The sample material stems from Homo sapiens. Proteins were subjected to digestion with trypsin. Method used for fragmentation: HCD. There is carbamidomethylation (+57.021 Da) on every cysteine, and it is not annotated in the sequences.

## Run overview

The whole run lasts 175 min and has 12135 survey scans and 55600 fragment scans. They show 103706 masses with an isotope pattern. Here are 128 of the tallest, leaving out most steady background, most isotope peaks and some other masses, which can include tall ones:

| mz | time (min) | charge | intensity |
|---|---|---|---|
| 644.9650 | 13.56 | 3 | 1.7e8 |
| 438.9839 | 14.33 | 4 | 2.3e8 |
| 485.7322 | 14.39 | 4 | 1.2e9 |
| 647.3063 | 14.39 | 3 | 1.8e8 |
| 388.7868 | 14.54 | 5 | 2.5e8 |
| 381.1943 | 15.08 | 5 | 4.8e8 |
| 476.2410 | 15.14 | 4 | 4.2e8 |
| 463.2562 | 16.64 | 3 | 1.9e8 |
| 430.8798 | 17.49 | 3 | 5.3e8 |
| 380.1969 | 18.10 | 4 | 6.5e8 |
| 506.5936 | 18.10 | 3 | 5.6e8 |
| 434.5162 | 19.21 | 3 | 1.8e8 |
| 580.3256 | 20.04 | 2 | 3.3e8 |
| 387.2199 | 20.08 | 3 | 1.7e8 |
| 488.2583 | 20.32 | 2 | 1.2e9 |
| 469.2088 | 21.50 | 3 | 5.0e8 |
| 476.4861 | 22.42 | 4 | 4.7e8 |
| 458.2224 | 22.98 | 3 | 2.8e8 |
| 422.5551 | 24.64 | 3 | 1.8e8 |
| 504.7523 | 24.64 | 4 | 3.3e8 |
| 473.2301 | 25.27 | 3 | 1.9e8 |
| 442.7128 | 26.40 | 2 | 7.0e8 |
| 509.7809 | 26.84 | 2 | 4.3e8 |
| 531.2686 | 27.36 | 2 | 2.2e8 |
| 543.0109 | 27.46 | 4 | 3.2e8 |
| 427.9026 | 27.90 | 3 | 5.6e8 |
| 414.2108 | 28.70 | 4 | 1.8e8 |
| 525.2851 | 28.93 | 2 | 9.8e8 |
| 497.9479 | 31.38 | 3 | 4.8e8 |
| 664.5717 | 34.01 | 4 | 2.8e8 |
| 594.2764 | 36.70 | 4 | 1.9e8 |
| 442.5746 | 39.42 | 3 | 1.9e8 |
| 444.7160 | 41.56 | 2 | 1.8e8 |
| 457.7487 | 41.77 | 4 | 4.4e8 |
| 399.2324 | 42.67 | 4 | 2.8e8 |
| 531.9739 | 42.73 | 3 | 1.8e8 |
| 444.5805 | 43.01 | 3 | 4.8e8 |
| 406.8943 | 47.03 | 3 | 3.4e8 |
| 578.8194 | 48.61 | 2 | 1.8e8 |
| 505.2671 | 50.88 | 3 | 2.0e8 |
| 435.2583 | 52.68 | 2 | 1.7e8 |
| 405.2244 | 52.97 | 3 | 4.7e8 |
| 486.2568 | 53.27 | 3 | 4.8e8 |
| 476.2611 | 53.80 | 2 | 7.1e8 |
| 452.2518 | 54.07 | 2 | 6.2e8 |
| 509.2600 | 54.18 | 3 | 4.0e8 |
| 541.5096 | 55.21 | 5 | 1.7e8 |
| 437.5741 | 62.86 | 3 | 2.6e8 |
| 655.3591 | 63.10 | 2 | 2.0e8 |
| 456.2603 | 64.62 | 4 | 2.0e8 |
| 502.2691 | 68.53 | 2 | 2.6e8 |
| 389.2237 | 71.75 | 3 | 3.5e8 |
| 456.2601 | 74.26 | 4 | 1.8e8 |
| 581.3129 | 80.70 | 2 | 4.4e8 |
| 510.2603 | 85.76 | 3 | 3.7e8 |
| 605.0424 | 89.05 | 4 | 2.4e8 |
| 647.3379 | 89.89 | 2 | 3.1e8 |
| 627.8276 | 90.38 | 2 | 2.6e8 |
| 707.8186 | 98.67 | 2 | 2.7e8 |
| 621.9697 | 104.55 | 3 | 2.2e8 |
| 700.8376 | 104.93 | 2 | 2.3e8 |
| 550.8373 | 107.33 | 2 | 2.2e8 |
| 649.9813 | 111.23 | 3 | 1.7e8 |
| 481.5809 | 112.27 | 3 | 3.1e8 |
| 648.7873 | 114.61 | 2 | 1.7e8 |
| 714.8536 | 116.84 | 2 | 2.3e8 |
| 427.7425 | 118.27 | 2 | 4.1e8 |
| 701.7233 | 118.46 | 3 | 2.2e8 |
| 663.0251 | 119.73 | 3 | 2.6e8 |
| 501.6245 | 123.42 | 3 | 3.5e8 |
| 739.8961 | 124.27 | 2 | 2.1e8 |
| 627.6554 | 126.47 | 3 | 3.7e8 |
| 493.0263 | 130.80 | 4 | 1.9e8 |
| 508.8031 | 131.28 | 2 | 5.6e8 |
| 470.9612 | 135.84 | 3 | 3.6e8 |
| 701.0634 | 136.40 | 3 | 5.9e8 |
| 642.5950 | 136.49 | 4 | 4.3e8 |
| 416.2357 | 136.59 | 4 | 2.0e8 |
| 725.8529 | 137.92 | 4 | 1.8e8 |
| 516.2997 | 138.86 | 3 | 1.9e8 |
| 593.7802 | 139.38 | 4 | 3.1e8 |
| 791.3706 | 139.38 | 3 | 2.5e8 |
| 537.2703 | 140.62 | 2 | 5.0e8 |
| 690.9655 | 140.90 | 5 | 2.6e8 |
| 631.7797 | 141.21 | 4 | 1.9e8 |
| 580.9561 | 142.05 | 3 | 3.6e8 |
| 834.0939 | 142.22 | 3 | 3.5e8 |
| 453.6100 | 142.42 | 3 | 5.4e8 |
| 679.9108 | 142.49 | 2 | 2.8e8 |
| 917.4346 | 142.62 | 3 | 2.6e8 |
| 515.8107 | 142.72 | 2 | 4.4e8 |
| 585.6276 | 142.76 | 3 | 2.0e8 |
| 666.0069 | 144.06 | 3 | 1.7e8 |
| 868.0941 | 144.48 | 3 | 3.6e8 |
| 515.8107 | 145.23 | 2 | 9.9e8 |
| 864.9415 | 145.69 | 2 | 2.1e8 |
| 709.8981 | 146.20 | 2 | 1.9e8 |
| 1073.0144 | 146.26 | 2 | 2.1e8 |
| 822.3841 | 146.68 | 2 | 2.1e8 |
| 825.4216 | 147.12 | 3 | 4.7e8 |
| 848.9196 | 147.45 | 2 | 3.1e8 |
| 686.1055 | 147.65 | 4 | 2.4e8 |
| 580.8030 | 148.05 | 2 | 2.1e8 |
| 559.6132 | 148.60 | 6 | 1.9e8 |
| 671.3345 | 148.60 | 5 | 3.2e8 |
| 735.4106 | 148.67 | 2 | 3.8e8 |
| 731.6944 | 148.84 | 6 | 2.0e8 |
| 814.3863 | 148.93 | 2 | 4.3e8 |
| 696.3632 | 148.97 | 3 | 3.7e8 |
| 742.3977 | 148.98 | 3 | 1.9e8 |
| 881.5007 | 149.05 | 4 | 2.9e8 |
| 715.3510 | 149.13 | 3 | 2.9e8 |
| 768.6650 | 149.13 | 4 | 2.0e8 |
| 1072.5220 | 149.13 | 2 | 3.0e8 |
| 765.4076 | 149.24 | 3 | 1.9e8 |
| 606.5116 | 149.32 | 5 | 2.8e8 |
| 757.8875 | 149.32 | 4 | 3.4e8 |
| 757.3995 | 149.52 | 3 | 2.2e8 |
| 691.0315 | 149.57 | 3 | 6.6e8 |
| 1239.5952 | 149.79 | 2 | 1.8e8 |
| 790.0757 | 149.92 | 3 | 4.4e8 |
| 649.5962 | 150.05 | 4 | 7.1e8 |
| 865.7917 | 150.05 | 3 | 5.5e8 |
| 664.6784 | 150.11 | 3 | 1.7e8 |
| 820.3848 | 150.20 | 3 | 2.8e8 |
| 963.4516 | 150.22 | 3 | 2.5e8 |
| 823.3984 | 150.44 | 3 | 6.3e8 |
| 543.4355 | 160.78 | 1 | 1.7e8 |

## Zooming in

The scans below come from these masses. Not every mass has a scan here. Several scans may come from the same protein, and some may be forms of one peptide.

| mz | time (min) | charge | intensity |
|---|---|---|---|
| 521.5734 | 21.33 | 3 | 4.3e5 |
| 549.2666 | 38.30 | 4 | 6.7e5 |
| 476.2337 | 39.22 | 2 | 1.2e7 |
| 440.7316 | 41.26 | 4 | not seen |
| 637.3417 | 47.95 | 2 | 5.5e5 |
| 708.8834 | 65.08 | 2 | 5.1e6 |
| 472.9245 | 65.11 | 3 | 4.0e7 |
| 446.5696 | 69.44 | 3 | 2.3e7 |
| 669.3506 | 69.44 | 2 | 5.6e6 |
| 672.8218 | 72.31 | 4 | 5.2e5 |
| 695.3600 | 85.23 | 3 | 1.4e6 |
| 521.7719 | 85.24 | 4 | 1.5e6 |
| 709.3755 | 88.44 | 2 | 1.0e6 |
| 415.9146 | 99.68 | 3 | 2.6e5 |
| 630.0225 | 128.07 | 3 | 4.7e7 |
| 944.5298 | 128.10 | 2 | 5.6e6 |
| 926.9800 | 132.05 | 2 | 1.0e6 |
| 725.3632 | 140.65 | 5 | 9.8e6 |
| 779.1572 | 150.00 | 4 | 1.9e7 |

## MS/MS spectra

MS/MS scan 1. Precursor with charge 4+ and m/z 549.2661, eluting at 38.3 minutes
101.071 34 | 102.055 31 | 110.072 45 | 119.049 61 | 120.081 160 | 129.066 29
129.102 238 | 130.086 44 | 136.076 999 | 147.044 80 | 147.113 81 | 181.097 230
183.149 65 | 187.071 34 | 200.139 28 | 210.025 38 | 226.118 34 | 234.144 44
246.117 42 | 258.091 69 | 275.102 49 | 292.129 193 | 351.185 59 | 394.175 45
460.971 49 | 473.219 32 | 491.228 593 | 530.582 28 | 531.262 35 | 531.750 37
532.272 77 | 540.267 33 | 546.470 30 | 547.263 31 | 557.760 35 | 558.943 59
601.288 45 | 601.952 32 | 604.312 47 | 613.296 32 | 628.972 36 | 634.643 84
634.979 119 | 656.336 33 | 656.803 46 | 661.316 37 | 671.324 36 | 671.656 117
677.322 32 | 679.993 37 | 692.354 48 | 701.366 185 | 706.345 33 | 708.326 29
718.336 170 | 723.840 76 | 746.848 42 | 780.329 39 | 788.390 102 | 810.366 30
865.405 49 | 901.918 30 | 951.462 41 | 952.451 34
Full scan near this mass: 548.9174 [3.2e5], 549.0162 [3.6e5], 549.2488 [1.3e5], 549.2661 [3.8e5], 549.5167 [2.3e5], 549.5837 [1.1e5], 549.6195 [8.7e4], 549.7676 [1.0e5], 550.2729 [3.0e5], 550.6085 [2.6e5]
Sequence: YQVNNKHDDKYSPLPCSK isolated at M+1
Confidence in the match: 0.99
Identified fragments:
101.07: immonium Q
110.07: immonium H
129.10: y1-H2O
130.09: y1-NH3
136.08: immonium Y
147.11: y1
234.14: y2
246.12: y4^2+
258.09: int PC
275.10: b2-NH3
292.13: b2
351.19: y6^2+
394.18: y3
473.22: y4-H2O
491.23: y4
530.58: b13^3+
604.31: y5
634.64: y16^3+
634.98: y16^3+ iso1
677.32: y17^3+
701.37: y6
723.84: y12^2+
746.85: b12^2+
788.39: y7
901.92: y15^2+
951.46: y8

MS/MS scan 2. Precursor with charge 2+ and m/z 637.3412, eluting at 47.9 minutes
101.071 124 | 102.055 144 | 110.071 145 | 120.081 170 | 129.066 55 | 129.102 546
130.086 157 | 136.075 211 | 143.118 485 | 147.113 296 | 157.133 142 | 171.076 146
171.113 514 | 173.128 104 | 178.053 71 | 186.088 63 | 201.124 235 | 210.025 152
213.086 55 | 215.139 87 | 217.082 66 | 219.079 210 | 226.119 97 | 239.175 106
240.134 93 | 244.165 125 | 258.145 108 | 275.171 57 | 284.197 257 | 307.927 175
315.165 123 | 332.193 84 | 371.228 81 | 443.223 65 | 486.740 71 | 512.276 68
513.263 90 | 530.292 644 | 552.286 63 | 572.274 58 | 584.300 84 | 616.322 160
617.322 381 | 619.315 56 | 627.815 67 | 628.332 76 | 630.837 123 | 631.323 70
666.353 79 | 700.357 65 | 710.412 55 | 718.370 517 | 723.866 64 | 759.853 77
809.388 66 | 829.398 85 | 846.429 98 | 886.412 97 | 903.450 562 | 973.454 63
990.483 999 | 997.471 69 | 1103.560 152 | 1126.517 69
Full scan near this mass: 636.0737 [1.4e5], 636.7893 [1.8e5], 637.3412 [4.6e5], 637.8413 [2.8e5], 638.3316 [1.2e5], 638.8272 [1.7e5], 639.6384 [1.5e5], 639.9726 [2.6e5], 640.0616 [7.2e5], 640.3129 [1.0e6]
Sequence: GLLSGQTSPTNAK
Confidence in the match: 0.99
Identified fragments:
101.07: immonium Q
129.10: y1-H2O
130.09: y1-NH3
143.12: a2
147.11: y1
171.11: b2
186.09: int GQ
201.12: y2-NH3
240.13: int LSG-H2O
258.15: int LSG
284.20: b3
315.17: y3-NH3
332.19: y3
371.23: b4
443.22: y9-H2O^2+
486.74: y10-H2O^2+
512.28: y5-H2O
513.26: y5-NH3
530.29: y5
552.29: y11^2+
617.32: y6
628.33: parent-H2O^2+
700.36: y7-H2O
718.37: y7
829.40: y8-NH3
846.43: y8
903.45: y9
973.45: y10-NH3
990.48: y10
1103.56: y11

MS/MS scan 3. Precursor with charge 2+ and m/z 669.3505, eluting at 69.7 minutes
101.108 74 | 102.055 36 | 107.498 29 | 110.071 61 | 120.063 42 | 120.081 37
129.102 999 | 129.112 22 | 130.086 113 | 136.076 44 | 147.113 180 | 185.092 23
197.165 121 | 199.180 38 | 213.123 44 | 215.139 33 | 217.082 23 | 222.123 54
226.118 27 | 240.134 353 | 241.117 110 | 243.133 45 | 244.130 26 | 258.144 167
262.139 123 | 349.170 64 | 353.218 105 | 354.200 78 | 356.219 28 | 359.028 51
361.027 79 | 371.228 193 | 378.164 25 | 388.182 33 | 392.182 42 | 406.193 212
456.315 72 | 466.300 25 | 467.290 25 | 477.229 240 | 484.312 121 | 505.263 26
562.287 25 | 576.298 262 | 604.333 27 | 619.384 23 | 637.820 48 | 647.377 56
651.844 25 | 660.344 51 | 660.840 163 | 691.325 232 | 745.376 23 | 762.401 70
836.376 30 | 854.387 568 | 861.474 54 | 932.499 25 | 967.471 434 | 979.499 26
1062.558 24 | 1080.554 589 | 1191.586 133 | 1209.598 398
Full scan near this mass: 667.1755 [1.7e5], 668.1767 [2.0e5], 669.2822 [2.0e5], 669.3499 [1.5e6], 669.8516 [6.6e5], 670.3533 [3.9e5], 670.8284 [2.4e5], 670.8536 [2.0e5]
Sequence: KELLYDVAGSDK
Confidence in the match: 0.99
Identified fragments:
101.11: a1
102.06: immonium E
129.10: y1-H2O
130.09: y1-NH3
136.08: immonium Y
147.11: y1
215.14: int EL-CO
240.13: b2-H2O
241.12: b2-NH3
243.13: int EL
244.13: y2-H2O
258.14: b2
262.14: y2
349.17: y3
353.22: b3-H2O
354.20: b3-NH3
356.22: int ELL
371.23: b3
378.16: int YDV
388.18: y4-H2O
392.18: int LYD
406.19: y4
456.32: a4
466.30: b4-H2O
467.29: b4-NH3
477.23: y5
484.31: b4
505.26: int LLYD
576.30: y6
619.38: a5
647.38: b5
660.34: parent-H2O^2+
660.84: parent-NH3^2+
691.33: y7
745.38: b6-NH3
762.40: b6
836.38: y8-H2O
854.39: y8
861.47: b7
932.50: b8
967.47: y9
1080.55: y10
1191.59: b11
1209.60: y11

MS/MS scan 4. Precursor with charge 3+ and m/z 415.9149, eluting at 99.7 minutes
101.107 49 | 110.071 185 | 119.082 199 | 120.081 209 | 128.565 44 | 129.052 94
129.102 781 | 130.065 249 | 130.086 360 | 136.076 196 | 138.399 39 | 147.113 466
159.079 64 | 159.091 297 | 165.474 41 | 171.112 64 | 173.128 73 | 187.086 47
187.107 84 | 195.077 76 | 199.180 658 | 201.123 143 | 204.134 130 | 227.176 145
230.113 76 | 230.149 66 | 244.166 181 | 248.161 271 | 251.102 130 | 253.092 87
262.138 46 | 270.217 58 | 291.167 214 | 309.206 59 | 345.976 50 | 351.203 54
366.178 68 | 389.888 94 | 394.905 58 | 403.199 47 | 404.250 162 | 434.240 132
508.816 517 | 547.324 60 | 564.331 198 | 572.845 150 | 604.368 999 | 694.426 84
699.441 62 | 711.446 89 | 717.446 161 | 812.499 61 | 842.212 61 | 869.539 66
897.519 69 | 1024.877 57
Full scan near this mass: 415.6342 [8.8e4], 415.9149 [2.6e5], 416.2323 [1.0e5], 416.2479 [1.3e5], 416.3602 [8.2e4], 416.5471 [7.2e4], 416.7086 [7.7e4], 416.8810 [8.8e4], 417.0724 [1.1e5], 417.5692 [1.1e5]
Sequence: TQSRLLIWTK
Confidence in the match: 0.99
Identified fragments:
101.11: immonium K
129.10: y1-H2O
130.09: y1-NH3
147.11: y1
159.09: immonium W
230.11: b2
230.15: y2-H2O
248.16: y2
434.24: y3
508.82: y8^2+
547.32: y4
564.33: y9-NH3^2+
572.85: y9^2+
812.50: b7

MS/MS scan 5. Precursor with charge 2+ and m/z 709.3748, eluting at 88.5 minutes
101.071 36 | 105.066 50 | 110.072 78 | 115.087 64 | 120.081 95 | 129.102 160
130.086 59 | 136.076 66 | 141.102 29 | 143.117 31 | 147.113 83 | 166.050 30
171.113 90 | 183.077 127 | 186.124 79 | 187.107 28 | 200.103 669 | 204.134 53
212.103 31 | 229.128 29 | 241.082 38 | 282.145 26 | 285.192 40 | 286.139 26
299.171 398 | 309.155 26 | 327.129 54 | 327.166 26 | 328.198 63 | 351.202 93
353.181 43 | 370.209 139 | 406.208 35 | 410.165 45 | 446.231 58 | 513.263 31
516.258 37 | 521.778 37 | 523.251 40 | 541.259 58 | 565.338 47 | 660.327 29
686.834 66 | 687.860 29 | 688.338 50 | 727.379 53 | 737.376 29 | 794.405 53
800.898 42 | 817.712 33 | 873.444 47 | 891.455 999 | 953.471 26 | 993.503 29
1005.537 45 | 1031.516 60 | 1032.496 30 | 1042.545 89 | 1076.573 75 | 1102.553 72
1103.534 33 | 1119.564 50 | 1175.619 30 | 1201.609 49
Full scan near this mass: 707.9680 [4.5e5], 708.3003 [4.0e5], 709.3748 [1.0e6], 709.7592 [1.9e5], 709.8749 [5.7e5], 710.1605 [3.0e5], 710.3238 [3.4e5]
Sequence: AQVAR(+0.98)PGGDTIFGK
Confidence in the match: 0.90
Identified fragments:
101.07: immonium Q
120.08: immonium F
129.10: y1-H2O
130.09: y1-NH3
143.12: int VA-CO
147.11: y1
171.11: int VA
183.08: b2-NH3
186.12: y2-H2O
187.11: y2-NH3
200.10: b2
204.13: y2
212.10: int PGG
229.13: int AR(+0.98)
282.15: b3-NH3
299.17: b3
327.13: int PGGD
328.20: int VAR(+0.98)
351.20: y3
353.18: b4-NH3
370.21: b4
446.23: y9^2+
516.26: y10-NH3^2+
541.26: int PGGDTI
565.34: y5
737.38: y7
794.41: y8
873.44: y9-H2O
891.46: y9
1031.52: y10-NH3
1102.55: y11-NH3
1201.61: y12-NH3

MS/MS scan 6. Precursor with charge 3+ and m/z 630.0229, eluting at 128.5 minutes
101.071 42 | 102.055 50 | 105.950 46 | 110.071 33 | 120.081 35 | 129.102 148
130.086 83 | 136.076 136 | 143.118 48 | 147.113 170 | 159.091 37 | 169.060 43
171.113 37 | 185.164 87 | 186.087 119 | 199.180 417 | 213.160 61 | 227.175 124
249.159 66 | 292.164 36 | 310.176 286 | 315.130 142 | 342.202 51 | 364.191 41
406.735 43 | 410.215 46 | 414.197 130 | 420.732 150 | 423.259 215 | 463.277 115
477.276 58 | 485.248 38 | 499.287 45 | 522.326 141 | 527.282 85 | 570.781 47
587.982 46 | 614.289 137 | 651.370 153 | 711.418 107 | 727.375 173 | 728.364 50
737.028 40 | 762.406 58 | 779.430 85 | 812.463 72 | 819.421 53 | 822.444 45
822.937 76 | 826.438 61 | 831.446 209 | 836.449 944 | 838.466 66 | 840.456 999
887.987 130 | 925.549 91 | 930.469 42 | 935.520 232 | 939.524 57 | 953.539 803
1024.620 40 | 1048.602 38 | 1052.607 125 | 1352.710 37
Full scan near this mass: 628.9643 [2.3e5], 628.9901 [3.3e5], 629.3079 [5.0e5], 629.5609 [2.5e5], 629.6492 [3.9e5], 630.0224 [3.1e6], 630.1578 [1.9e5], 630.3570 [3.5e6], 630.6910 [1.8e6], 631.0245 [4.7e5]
Sequence: IIQRAEELVGQEVLYK
Confidence in the match: 0.99
Identified fragments:
101.07: immonium Q
102.06: immonium E
129.10: y1-H2O
130.09: y1-NH3
136.08: immonium Y
147.11: y1
185.16: int LV-CO
186.09: int GQ
199.18: a2
213.16: int LV
227.18: b2
292.16: y2-H2O
310.18: y2
315.13: int GQE
342.20: int ELV
410.22: y7-NH3^2+
414.20: int VGQE
420.73: b7^2+
423.26: y3
477.28: b8^2+
485.25: int QRAE
522.33: y4
651.37: y5
711.42: b6
762.41: y6-NH3
779.43: y6
812.46: a7
819.42: y7-NH3
822.44: b7-H2O
822.94: y14-NH3^2+
831.45: y14^2+
836.45: y7
840.46: b7
887.99: y15^2+
925.55: a8
935.52: y8
953.54: b8
1048.60: y9
1052.61: b9

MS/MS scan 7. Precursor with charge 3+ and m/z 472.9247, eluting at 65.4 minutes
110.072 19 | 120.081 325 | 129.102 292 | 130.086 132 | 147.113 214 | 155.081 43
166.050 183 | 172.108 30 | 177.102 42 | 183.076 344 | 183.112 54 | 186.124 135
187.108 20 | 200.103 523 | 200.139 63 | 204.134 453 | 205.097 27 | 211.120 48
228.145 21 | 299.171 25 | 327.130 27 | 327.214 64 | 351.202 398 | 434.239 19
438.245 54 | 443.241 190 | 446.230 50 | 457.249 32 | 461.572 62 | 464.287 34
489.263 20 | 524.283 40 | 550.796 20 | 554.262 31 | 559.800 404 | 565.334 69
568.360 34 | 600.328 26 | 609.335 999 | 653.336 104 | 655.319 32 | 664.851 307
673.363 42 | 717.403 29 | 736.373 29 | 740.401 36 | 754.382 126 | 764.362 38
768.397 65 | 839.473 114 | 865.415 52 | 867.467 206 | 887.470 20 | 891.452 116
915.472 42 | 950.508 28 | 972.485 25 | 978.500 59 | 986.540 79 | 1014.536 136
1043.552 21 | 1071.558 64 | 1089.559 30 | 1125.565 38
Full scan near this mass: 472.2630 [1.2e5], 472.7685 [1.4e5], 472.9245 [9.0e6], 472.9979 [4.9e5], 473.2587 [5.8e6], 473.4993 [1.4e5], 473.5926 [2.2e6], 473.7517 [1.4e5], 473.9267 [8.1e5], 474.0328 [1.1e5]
Compared with scan 5, this peptide measures about 0.98 Da lighter. Recurring here: scan 5's b2, b3, y1, y2, y3, y5, y9 and y9^2+.
Sequence: AQVARPGGDTIFGK
Confidence in the match: 0.99
Identified fragments:
120.08: immonium F
129.10: y1-H2O
130.09: y1-NH3
147.11: y1
155.08: int PG
172.11: a2
177.10: int FG-CO
183.08: b2-NH3
186.12: y2-H2O
187.11: y2-NH3
200.10: b2
204.13: y2
205.10: int FG
228.15: int AR
299.17: b3
327.13: int PGGD
327.21: int VAR
351.20: y3
446.23: y9^2+
464.29: y4
524.28: y10^2+
550.80: y11-H2O^2+
559.80: y11^2+
565.33: y5
600.33: y12-H2O^2+
609.34: y12^2+
664.85: y13-NH3^2+
673.36: y13^2+
891.45: y9

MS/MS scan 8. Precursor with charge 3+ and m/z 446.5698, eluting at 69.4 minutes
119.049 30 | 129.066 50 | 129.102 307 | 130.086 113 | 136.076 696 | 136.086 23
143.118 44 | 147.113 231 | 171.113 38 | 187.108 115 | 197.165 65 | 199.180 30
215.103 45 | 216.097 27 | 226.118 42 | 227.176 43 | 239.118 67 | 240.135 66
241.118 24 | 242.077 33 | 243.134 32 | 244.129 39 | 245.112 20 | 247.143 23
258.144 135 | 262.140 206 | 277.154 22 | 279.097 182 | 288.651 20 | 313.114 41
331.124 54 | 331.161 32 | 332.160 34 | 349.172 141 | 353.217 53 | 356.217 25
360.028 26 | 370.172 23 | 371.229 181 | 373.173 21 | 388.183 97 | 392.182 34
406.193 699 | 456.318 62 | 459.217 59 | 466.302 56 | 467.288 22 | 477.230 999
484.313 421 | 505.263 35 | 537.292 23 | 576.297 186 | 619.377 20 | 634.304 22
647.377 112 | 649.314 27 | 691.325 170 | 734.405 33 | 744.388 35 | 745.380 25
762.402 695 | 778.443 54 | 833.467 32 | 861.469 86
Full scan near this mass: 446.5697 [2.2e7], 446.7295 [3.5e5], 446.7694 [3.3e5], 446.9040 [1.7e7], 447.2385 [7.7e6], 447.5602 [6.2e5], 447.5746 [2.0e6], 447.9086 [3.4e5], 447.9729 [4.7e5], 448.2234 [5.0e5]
Same neutral mass as scan 3, at another charge and at about the same time. Recurring here: scan 3's b7, y1, y2, y3, y4, y5, y6 and y7.
Sequence: KELLYDVAGSDK
Confidence in the match: 0.99
Identified fragments:
129.07: int AG
129.10: y1-H2O
130.09: y1-NH3
136.08: immonium Y
143.12: int VA-CO
147.11: y1
171.11: int VA
187.11: int DV-CO
199.18: int LL-CO
215.10: int DV
216.10: int AGS
227.18: int LL
239.12: y5^2+
240.14: b2-H2O
241.12: b2-NH3
243.13: int EL
244.13: y2-H2O
245.11: y2-NH3
258.14: b2
262.14: y2
277.15: int LY
279.10: int YD
288.65: y6^2+
331.12: int AGSD
331.16: y3-H2O
349.17: y3
353.22: b3-H2O
356.22: int ELL
371.23: b3
388.18: y4-H2O
392.18: int LYD
406.19: y4
456.32: a4
459.22: y5-H2O
466.30: b4-H2O
467.29: b4-NH3
477.23: y5
484.31: b4
505.26: int LLYD
576.30: y6
619.38: a5
647.38: b5
691.33: y7
734.41: a6
744.39: b6-H2O
745.38: b6-NH3
762.40: b6
861.47: b7

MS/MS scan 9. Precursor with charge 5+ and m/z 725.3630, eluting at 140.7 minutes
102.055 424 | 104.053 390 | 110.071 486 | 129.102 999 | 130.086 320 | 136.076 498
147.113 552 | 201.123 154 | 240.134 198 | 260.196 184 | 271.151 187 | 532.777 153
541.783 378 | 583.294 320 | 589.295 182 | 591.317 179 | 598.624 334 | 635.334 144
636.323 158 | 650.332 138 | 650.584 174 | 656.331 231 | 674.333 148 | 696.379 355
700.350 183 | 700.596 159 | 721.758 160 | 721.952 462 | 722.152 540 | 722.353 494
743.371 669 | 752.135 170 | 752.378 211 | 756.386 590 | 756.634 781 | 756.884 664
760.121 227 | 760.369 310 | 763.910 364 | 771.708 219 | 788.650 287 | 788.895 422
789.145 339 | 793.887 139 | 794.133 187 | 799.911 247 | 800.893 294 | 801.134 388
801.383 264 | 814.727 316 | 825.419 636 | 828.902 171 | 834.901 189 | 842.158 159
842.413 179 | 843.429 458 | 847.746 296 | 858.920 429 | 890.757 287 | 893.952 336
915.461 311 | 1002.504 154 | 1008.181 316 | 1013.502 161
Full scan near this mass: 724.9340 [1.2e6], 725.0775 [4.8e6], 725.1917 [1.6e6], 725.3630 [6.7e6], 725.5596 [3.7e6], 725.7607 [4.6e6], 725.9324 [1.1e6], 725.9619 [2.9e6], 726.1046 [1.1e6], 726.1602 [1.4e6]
Sequence: NRPGSALEKEVESMGAHLNAYSTREHTAYYIK
Confidence in the match: 0.90
Identified fragments:
102.06: immonium E
104.05: immonium M
110.07: immonium H
129.10: y1-H2O
130.09: y1-NH3
136.08: immonium Y
147.11: y1
260.20: y2
271.15: b2
532.78: b10-H2O^2+
541.78: b10^2+
583.29: b6
591.32: b11^2+
598.62: b17^3+
636.32: b18^3+
656.33: y16^3+
674.33: b19^3+
696.38: b7
721.76: parent-H2O^5+
721.95: parent-NH3^5+
722.15: parent-NH3^5+ iso1
722.35: parent-NH3^5+ iso2
771.71: y20^3+
814.73: y21^3+
825.42: b8
828.90: b16^2+
847.75: y22^3+
858.92: y14^2+
890.76: y23^3+
915.46: y15^2+

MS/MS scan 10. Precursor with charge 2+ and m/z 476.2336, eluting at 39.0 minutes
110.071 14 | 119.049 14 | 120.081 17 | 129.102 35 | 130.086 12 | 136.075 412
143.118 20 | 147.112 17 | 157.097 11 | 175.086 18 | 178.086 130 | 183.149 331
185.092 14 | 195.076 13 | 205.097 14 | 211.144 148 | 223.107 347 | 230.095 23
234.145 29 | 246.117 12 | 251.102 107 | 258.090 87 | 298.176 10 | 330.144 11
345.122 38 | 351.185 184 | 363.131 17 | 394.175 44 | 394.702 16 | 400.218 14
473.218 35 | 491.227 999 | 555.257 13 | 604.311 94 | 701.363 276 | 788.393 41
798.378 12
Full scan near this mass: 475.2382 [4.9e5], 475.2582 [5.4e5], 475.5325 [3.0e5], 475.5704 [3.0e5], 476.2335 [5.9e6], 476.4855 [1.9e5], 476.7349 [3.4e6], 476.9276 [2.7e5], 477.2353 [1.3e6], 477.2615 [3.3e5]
Sequence: YSPLPCSK
Confidence in the match: 0.99
Identified fragments:
129.10: y1-H2O
130.09: y1-NH3
136.08: immonium Y
147.11: y1
157.10: int SP-CO
183.15: int PL-CO
185.09: int SP
211.14: int PL
223.11: a2
230.10: int PC-CO
234.15: y2
246.12: y4^2+
251.10: b2
258.09: int PC
298.18: int SPL
330.14: b3-H2O
345.12: int PCS
351.19: y6^2+
394.18: y3
394.70: y7^2+
473.22: y4-H2O
491.23: y4
555.26: int PLPCS
604.31: y5
701.36: y6
788.39: y7

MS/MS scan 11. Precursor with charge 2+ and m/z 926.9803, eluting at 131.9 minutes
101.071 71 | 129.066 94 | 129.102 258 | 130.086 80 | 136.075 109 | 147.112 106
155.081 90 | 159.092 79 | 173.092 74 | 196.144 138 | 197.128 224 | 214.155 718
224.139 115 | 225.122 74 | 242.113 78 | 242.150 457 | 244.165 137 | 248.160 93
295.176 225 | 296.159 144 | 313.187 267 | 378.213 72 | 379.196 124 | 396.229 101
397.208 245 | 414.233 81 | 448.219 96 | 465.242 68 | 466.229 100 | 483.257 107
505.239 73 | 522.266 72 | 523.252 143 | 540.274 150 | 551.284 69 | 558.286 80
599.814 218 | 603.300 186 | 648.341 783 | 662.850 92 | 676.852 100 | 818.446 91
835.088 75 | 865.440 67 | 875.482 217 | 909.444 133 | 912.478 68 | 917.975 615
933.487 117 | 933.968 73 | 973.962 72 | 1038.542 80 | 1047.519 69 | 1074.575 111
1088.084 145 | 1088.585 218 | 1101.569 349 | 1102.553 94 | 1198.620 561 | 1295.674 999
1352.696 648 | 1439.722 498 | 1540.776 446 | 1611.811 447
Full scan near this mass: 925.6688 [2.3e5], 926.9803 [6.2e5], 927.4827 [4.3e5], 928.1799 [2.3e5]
Sequence: QIATSGPPPEGGLRWTVS
Confidence in the match: 0.98
Identified fragments:
101.07: a1
155.08: int GP
159.09: immonium W
173.09: int AT
214.16: a2
224.14: b2-H2O
225.12: b2-NH3
242.11: int SGP
242.15: b2
295.18: b3-H2O
296.16: b3-NH3
313.19: b3
396.23: b4-H2O
397.21: b4-NH3
414.23: b4
483.26: b5-H2O
540.27: b6-H2O
551.28: y10^2+
558.29: b6
599.81: y11^2+
648.34: y5
676.85: y13^2+
818.45: y7
875.48: y8
917.98: parent-H2O^2+
1101.57: y10
1198.62: y11
1295.67: y12
1352.70: y13
1439.72: y14
1540.78: y15
1611.81: y16

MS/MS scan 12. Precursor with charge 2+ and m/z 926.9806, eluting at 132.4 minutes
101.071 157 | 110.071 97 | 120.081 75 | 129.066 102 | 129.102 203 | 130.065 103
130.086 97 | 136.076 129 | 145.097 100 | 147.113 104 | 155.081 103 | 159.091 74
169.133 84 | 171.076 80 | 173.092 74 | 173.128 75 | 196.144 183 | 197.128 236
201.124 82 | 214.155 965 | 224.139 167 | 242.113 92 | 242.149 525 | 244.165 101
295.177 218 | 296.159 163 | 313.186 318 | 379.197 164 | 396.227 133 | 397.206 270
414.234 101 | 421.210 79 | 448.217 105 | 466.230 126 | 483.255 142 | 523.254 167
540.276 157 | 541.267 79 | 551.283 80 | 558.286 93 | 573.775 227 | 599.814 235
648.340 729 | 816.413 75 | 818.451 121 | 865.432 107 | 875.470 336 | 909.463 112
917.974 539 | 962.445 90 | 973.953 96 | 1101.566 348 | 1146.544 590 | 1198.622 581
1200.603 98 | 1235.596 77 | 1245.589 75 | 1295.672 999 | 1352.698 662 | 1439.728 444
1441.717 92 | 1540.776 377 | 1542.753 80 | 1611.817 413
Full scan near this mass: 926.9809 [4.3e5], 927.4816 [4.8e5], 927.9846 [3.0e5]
Same precursor as scan 11. The peaks in common include scan 11's y10^2+, y11, y11^2+, y12, y13, y14, y15 and y16.
Sequence: QIATSGPPPEGGLRWTVS
Confidence in the match: 0.98
Identified fragments:
101.07: a1
145.10: int AT-CO
155.08: int GP
159.09: immonium W
173.09: int AT
173.13: int TV-CO
201.12: int TV
214.16: a2
224.14: b2-H2O
242.11: int SGP
242.15: b2
295.18: b3-H2O
296.16: b3-NH3
313.19: b3
396.23: b4-H2O
397.21: b4-NH3
414.23: b4
421.21: int PPPE
483.26: b5-H2O
540.28: b6-H2O
541.27: b6-NH3
551.28: y10^2+
558.29: b6
599.81: y11^2+
648.34: y5
816.41: b16-NH3^2+
818.45: y7
875.47: y8
917.97: parent-H2O^2+
1101.57: y10
1198.62: y11
1295.67: y12
1352.70: y13
1439.73: y14
1540.78: y15
1611.82: y16

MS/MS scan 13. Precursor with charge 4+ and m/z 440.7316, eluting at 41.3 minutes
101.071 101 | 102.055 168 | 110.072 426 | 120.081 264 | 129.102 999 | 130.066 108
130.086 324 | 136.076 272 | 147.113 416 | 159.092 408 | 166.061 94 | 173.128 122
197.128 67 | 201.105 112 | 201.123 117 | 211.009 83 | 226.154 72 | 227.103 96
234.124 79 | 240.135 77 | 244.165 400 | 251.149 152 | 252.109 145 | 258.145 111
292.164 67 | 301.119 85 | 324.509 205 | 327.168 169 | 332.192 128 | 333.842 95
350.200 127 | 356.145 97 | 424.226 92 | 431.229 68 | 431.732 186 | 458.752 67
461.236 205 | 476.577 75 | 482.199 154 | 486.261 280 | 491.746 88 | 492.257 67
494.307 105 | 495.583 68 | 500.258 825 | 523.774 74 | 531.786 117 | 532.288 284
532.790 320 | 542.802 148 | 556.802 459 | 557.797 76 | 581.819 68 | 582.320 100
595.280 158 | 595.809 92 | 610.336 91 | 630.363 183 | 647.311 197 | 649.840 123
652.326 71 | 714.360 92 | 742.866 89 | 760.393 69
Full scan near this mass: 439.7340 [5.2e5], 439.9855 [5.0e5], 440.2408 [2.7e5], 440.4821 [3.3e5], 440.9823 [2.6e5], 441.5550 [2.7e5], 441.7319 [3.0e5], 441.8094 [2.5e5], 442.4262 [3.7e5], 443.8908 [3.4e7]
Sequence: AVRRSEYHLWEGQK isolated at M+1
Confidence in the match: 0.99
Identified fragments:
101.07: immonium Q
102.06: immonium E
110.07: immonium H
129.10: y1-H2O
130.09: y1-NH3
136.08: immonium Y
147.11: y1
159.09: immonium W
251.15: int HL
258.15: y2-NH3
332.19: y3
333.84: b8^3+
350.20: b6^2+
431.73: b7^2+
461.24: y4
476.58: b11^3+
491.75: b8-NH3^2+
495.58: b12^3+
500.26: b8^2+
556.80: b9^2+
595.28: y9^2+
647.31: y5
649.84: b10^2+
714.36: b11^2+
742.87: b12^2+
760.39: y6

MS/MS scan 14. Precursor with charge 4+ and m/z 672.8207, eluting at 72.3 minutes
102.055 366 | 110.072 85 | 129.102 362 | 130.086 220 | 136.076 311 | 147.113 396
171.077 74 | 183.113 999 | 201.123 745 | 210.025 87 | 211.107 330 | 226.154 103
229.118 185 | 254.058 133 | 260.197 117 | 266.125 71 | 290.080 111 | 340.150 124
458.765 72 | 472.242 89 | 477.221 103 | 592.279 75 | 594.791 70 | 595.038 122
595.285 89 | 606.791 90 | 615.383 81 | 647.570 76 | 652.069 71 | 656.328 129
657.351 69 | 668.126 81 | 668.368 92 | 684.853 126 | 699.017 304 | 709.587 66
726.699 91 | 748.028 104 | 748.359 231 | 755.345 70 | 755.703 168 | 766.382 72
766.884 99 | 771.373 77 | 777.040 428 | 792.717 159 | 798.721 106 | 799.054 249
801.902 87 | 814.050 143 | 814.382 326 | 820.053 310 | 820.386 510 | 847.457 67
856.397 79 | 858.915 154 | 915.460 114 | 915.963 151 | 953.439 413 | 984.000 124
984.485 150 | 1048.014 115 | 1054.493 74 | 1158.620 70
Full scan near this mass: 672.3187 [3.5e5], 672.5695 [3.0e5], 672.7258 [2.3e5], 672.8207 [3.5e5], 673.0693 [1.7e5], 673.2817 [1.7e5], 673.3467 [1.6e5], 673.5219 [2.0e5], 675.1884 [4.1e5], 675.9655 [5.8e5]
Sequence: EVESM(+15.99)GAHLNAYSTREHTAYYIK isolated at M+2
Confidence in the match: 0.99
Identified fragments:
102.06: a1
110.07: immonium H
129.10: y1-H2O
130.09: y1-NH3
136.08: immonium Y
147.11: y1
201.12: a2
211.11: b2-H2O
229.12: b2
260.20: y2
266.13: int GAH
340.15: b3-H2O
656.33: y16^3+
657.35: y5
684.85: y11^2+
699.02: y18^3+
748.03: y19^3+
748.36: y19^3+ iso1
755.35: b20^3+
766.38: y12^2+
766.88: y12^2+ iso1
777.04: y20^3+
801.90: y13^2+
820.05: y21^3+
820.39: y21^3+ iso1
858.92: y14^2+
915.46: y15^2+
915.96: y15^2+ iso1
984.00: y16^2+
1048.01: y18^2+

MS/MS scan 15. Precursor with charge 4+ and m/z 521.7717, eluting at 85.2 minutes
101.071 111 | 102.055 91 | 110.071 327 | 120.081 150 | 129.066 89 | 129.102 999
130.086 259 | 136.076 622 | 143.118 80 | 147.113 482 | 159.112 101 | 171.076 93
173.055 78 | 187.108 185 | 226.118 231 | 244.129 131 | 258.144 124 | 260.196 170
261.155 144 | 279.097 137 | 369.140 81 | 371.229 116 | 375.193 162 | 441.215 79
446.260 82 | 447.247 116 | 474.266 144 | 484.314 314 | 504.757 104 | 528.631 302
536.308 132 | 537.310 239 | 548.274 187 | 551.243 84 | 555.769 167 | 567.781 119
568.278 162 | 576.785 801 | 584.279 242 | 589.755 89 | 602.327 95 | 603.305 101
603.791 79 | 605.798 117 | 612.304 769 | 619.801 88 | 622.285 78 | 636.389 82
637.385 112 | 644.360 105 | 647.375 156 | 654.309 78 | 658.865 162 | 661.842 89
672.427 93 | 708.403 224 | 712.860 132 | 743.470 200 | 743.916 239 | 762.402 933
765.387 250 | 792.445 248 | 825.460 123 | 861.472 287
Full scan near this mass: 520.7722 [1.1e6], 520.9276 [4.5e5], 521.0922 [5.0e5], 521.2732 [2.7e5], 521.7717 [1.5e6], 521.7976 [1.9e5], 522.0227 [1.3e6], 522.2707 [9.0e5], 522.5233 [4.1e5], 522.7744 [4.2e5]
Compared with scan 8, the neutral mass is about 746.37 Da heavier. Shared peaks include scan 8's b2, b3, b4, b5, b6, b7 and y1. Shifted by that mass, divided by the ion's charge: scan 8's y5^2+ to 612.30 (y11^2+ here), y6^2+ to 661.84 (y12^2+ here).
Sequence: KELLYDVAGSDKYQVNNK
Confidence in the match: 0.99
Identified fragments:
101.07: immonium Q
102.06: immonium E
129.07: int AG
129.10: y1-H2O
130.09: y1-NH3
136.08: immonium Y
147.11: y1
244.13: y2-NH3
258.14: b2
261.16: y2
279.10: int YD
371.23: b3
447.25: y7^2+
474.27: y4
484.31: b4
504.76: y8^2+
548.27: y9^2+
567.78: y10-H2O^2+
568.28: y10-NH3^2+
576.79: y10^2+
602.33: y5
603.79: y11-NH3^2+
612.30: y11^2+
647.38: b5
661.84: y12^2+
762.40: b6
765.39: y6
861.47: b7

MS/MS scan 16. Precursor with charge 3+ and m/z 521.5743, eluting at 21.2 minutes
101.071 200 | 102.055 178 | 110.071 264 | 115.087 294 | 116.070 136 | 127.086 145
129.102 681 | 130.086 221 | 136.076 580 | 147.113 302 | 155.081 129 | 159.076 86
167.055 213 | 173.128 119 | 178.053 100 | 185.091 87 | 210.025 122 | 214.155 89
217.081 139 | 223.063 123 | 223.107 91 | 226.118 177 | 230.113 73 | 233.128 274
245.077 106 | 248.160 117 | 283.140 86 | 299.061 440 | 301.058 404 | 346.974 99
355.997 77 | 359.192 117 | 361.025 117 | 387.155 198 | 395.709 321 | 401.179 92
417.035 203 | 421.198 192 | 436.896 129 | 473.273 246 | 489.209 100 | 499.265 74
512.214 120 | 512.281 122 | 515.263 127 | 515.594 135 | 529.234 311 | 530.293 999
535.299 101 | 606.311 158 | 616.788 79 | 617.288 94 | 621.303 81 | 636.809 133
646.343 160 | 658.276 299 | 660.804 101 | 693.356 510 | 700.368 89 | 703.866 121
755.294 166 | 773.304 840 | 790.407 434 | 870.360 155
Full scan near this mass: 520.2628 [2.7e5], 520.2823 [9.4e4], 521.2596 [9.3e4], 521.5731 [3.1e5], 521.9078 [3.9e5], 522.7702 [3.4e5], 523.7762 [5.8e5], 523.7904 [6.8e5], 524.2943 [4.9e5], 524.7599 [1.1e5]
Sequence: DERQEDPYGPQTK
Confidence in the match: 0.99
Identified fragments:
101.07: immonium Q
102.06: immonium E
116.07: y2-NH3^2+
127.09: int GP-CO
129.10: y1-H2O
130.09: y1-NH3
136.08: immonium Y
147.11: y1
155.08: int GP
217.08: a2
226.12: int PQ
230.11: int QT
245.08: b2
248.16: y2
283.14: int GPQ
359.19: y3-NH3
387.16: b6^2+
395.71: y7^2+
401.18: b3
473.27: y4
512.21: b4-NH3
512.28: y5-H2O
529.23: b4
530.29: y5
658.28: b5
693.36: y6
755.29: b6-H2O
773.30: b6
790.41: y7
870.36: b7

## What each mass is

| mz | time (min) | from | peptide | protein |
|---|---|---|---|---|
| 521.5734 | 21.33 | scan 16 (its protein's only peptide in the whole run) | DERQEDPYGPQTK | NKRF (rests on one peptide) |
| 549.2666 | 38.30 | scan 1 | YQVNNKHDDKYSPLPCSK isolated at M+1 | PLAAT3 |
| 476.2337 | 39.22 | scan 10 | YSPLPCSK | PLAAT3 |
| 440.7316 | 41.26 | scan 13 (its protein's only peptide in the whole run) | AVRRSEYHLWEGQK isolated at M+1 | KIAA0232 (rests on one peptide) |
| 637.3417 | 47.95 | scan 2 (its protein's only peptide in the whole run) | GLLSGQTSPTNAK | BORCS5 (rests on one peptide) |
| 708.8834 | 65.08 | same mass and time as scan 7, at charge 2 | AQVARPGGDTIFGK | HINT1 |
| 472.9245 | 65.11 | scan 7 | AQVARPGGDTIFGK | HINT1 |
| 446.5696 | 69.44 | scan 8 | KELLYDVAGSDK | PLAAT3 |
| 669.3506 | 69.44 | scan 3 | KELLYDVAGSDK | PLAAT3 |
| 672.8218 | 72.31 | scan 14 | EVESM(+15.99)GAHLNAYSTREHTAYYIK isolated at M+2 | UQCRC1 |
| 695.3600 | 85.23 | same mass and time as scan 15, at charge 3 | KELLYDVAGSDKYQVNNK | PLAAT3 |
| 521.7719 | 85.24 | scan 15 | KELLYDVAGSDKYQVNNK | PLAAT3 |
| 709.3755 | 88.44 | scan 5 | AQVAR(+0.98)PGGDTIFGK | HINT1 |
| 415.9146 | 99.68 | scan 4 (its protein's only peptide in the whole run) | TQSRLLIWTK | KIAA0232 (rests on one peptide) |
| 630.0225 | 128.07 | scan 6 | IIQRAEELVGQEVLYK | PLAAT3 |
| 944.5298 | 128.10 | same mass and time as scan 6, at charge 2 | IIQRAEELVGQEVLYK | PLAAT3 |
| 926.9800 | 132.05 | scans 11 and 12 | QIATSGPPPEGGLRWTVS | SVIP |
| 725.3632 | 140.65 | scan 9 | NRPGSALEKEVESMGAHLNAYSTREHTAYYIK | UQCRC1 |
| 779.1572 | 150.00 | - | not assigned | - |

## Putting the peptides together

- Scans 1, 3, 6, 8, 10 and 15: 5 peptides of Phospholipase A and acyltransferase 3 (PLAAT3, P53816). These scans cover residues 62-107 of its 162 residues.
- Scans 4 and 13: 2 peptides of Uncharacterized protein KIAA0232 (KIAA0232, Q92628). These scans cover residues 684-693 and 877-890 of its 1395 residues.
- Scans 9 and 14: 2 peptides of Cytochrome b-c1 complex subunit 1, mitochondrial (UQCRC1, P31930). These scans cover residues 103-134 of its 480 residues.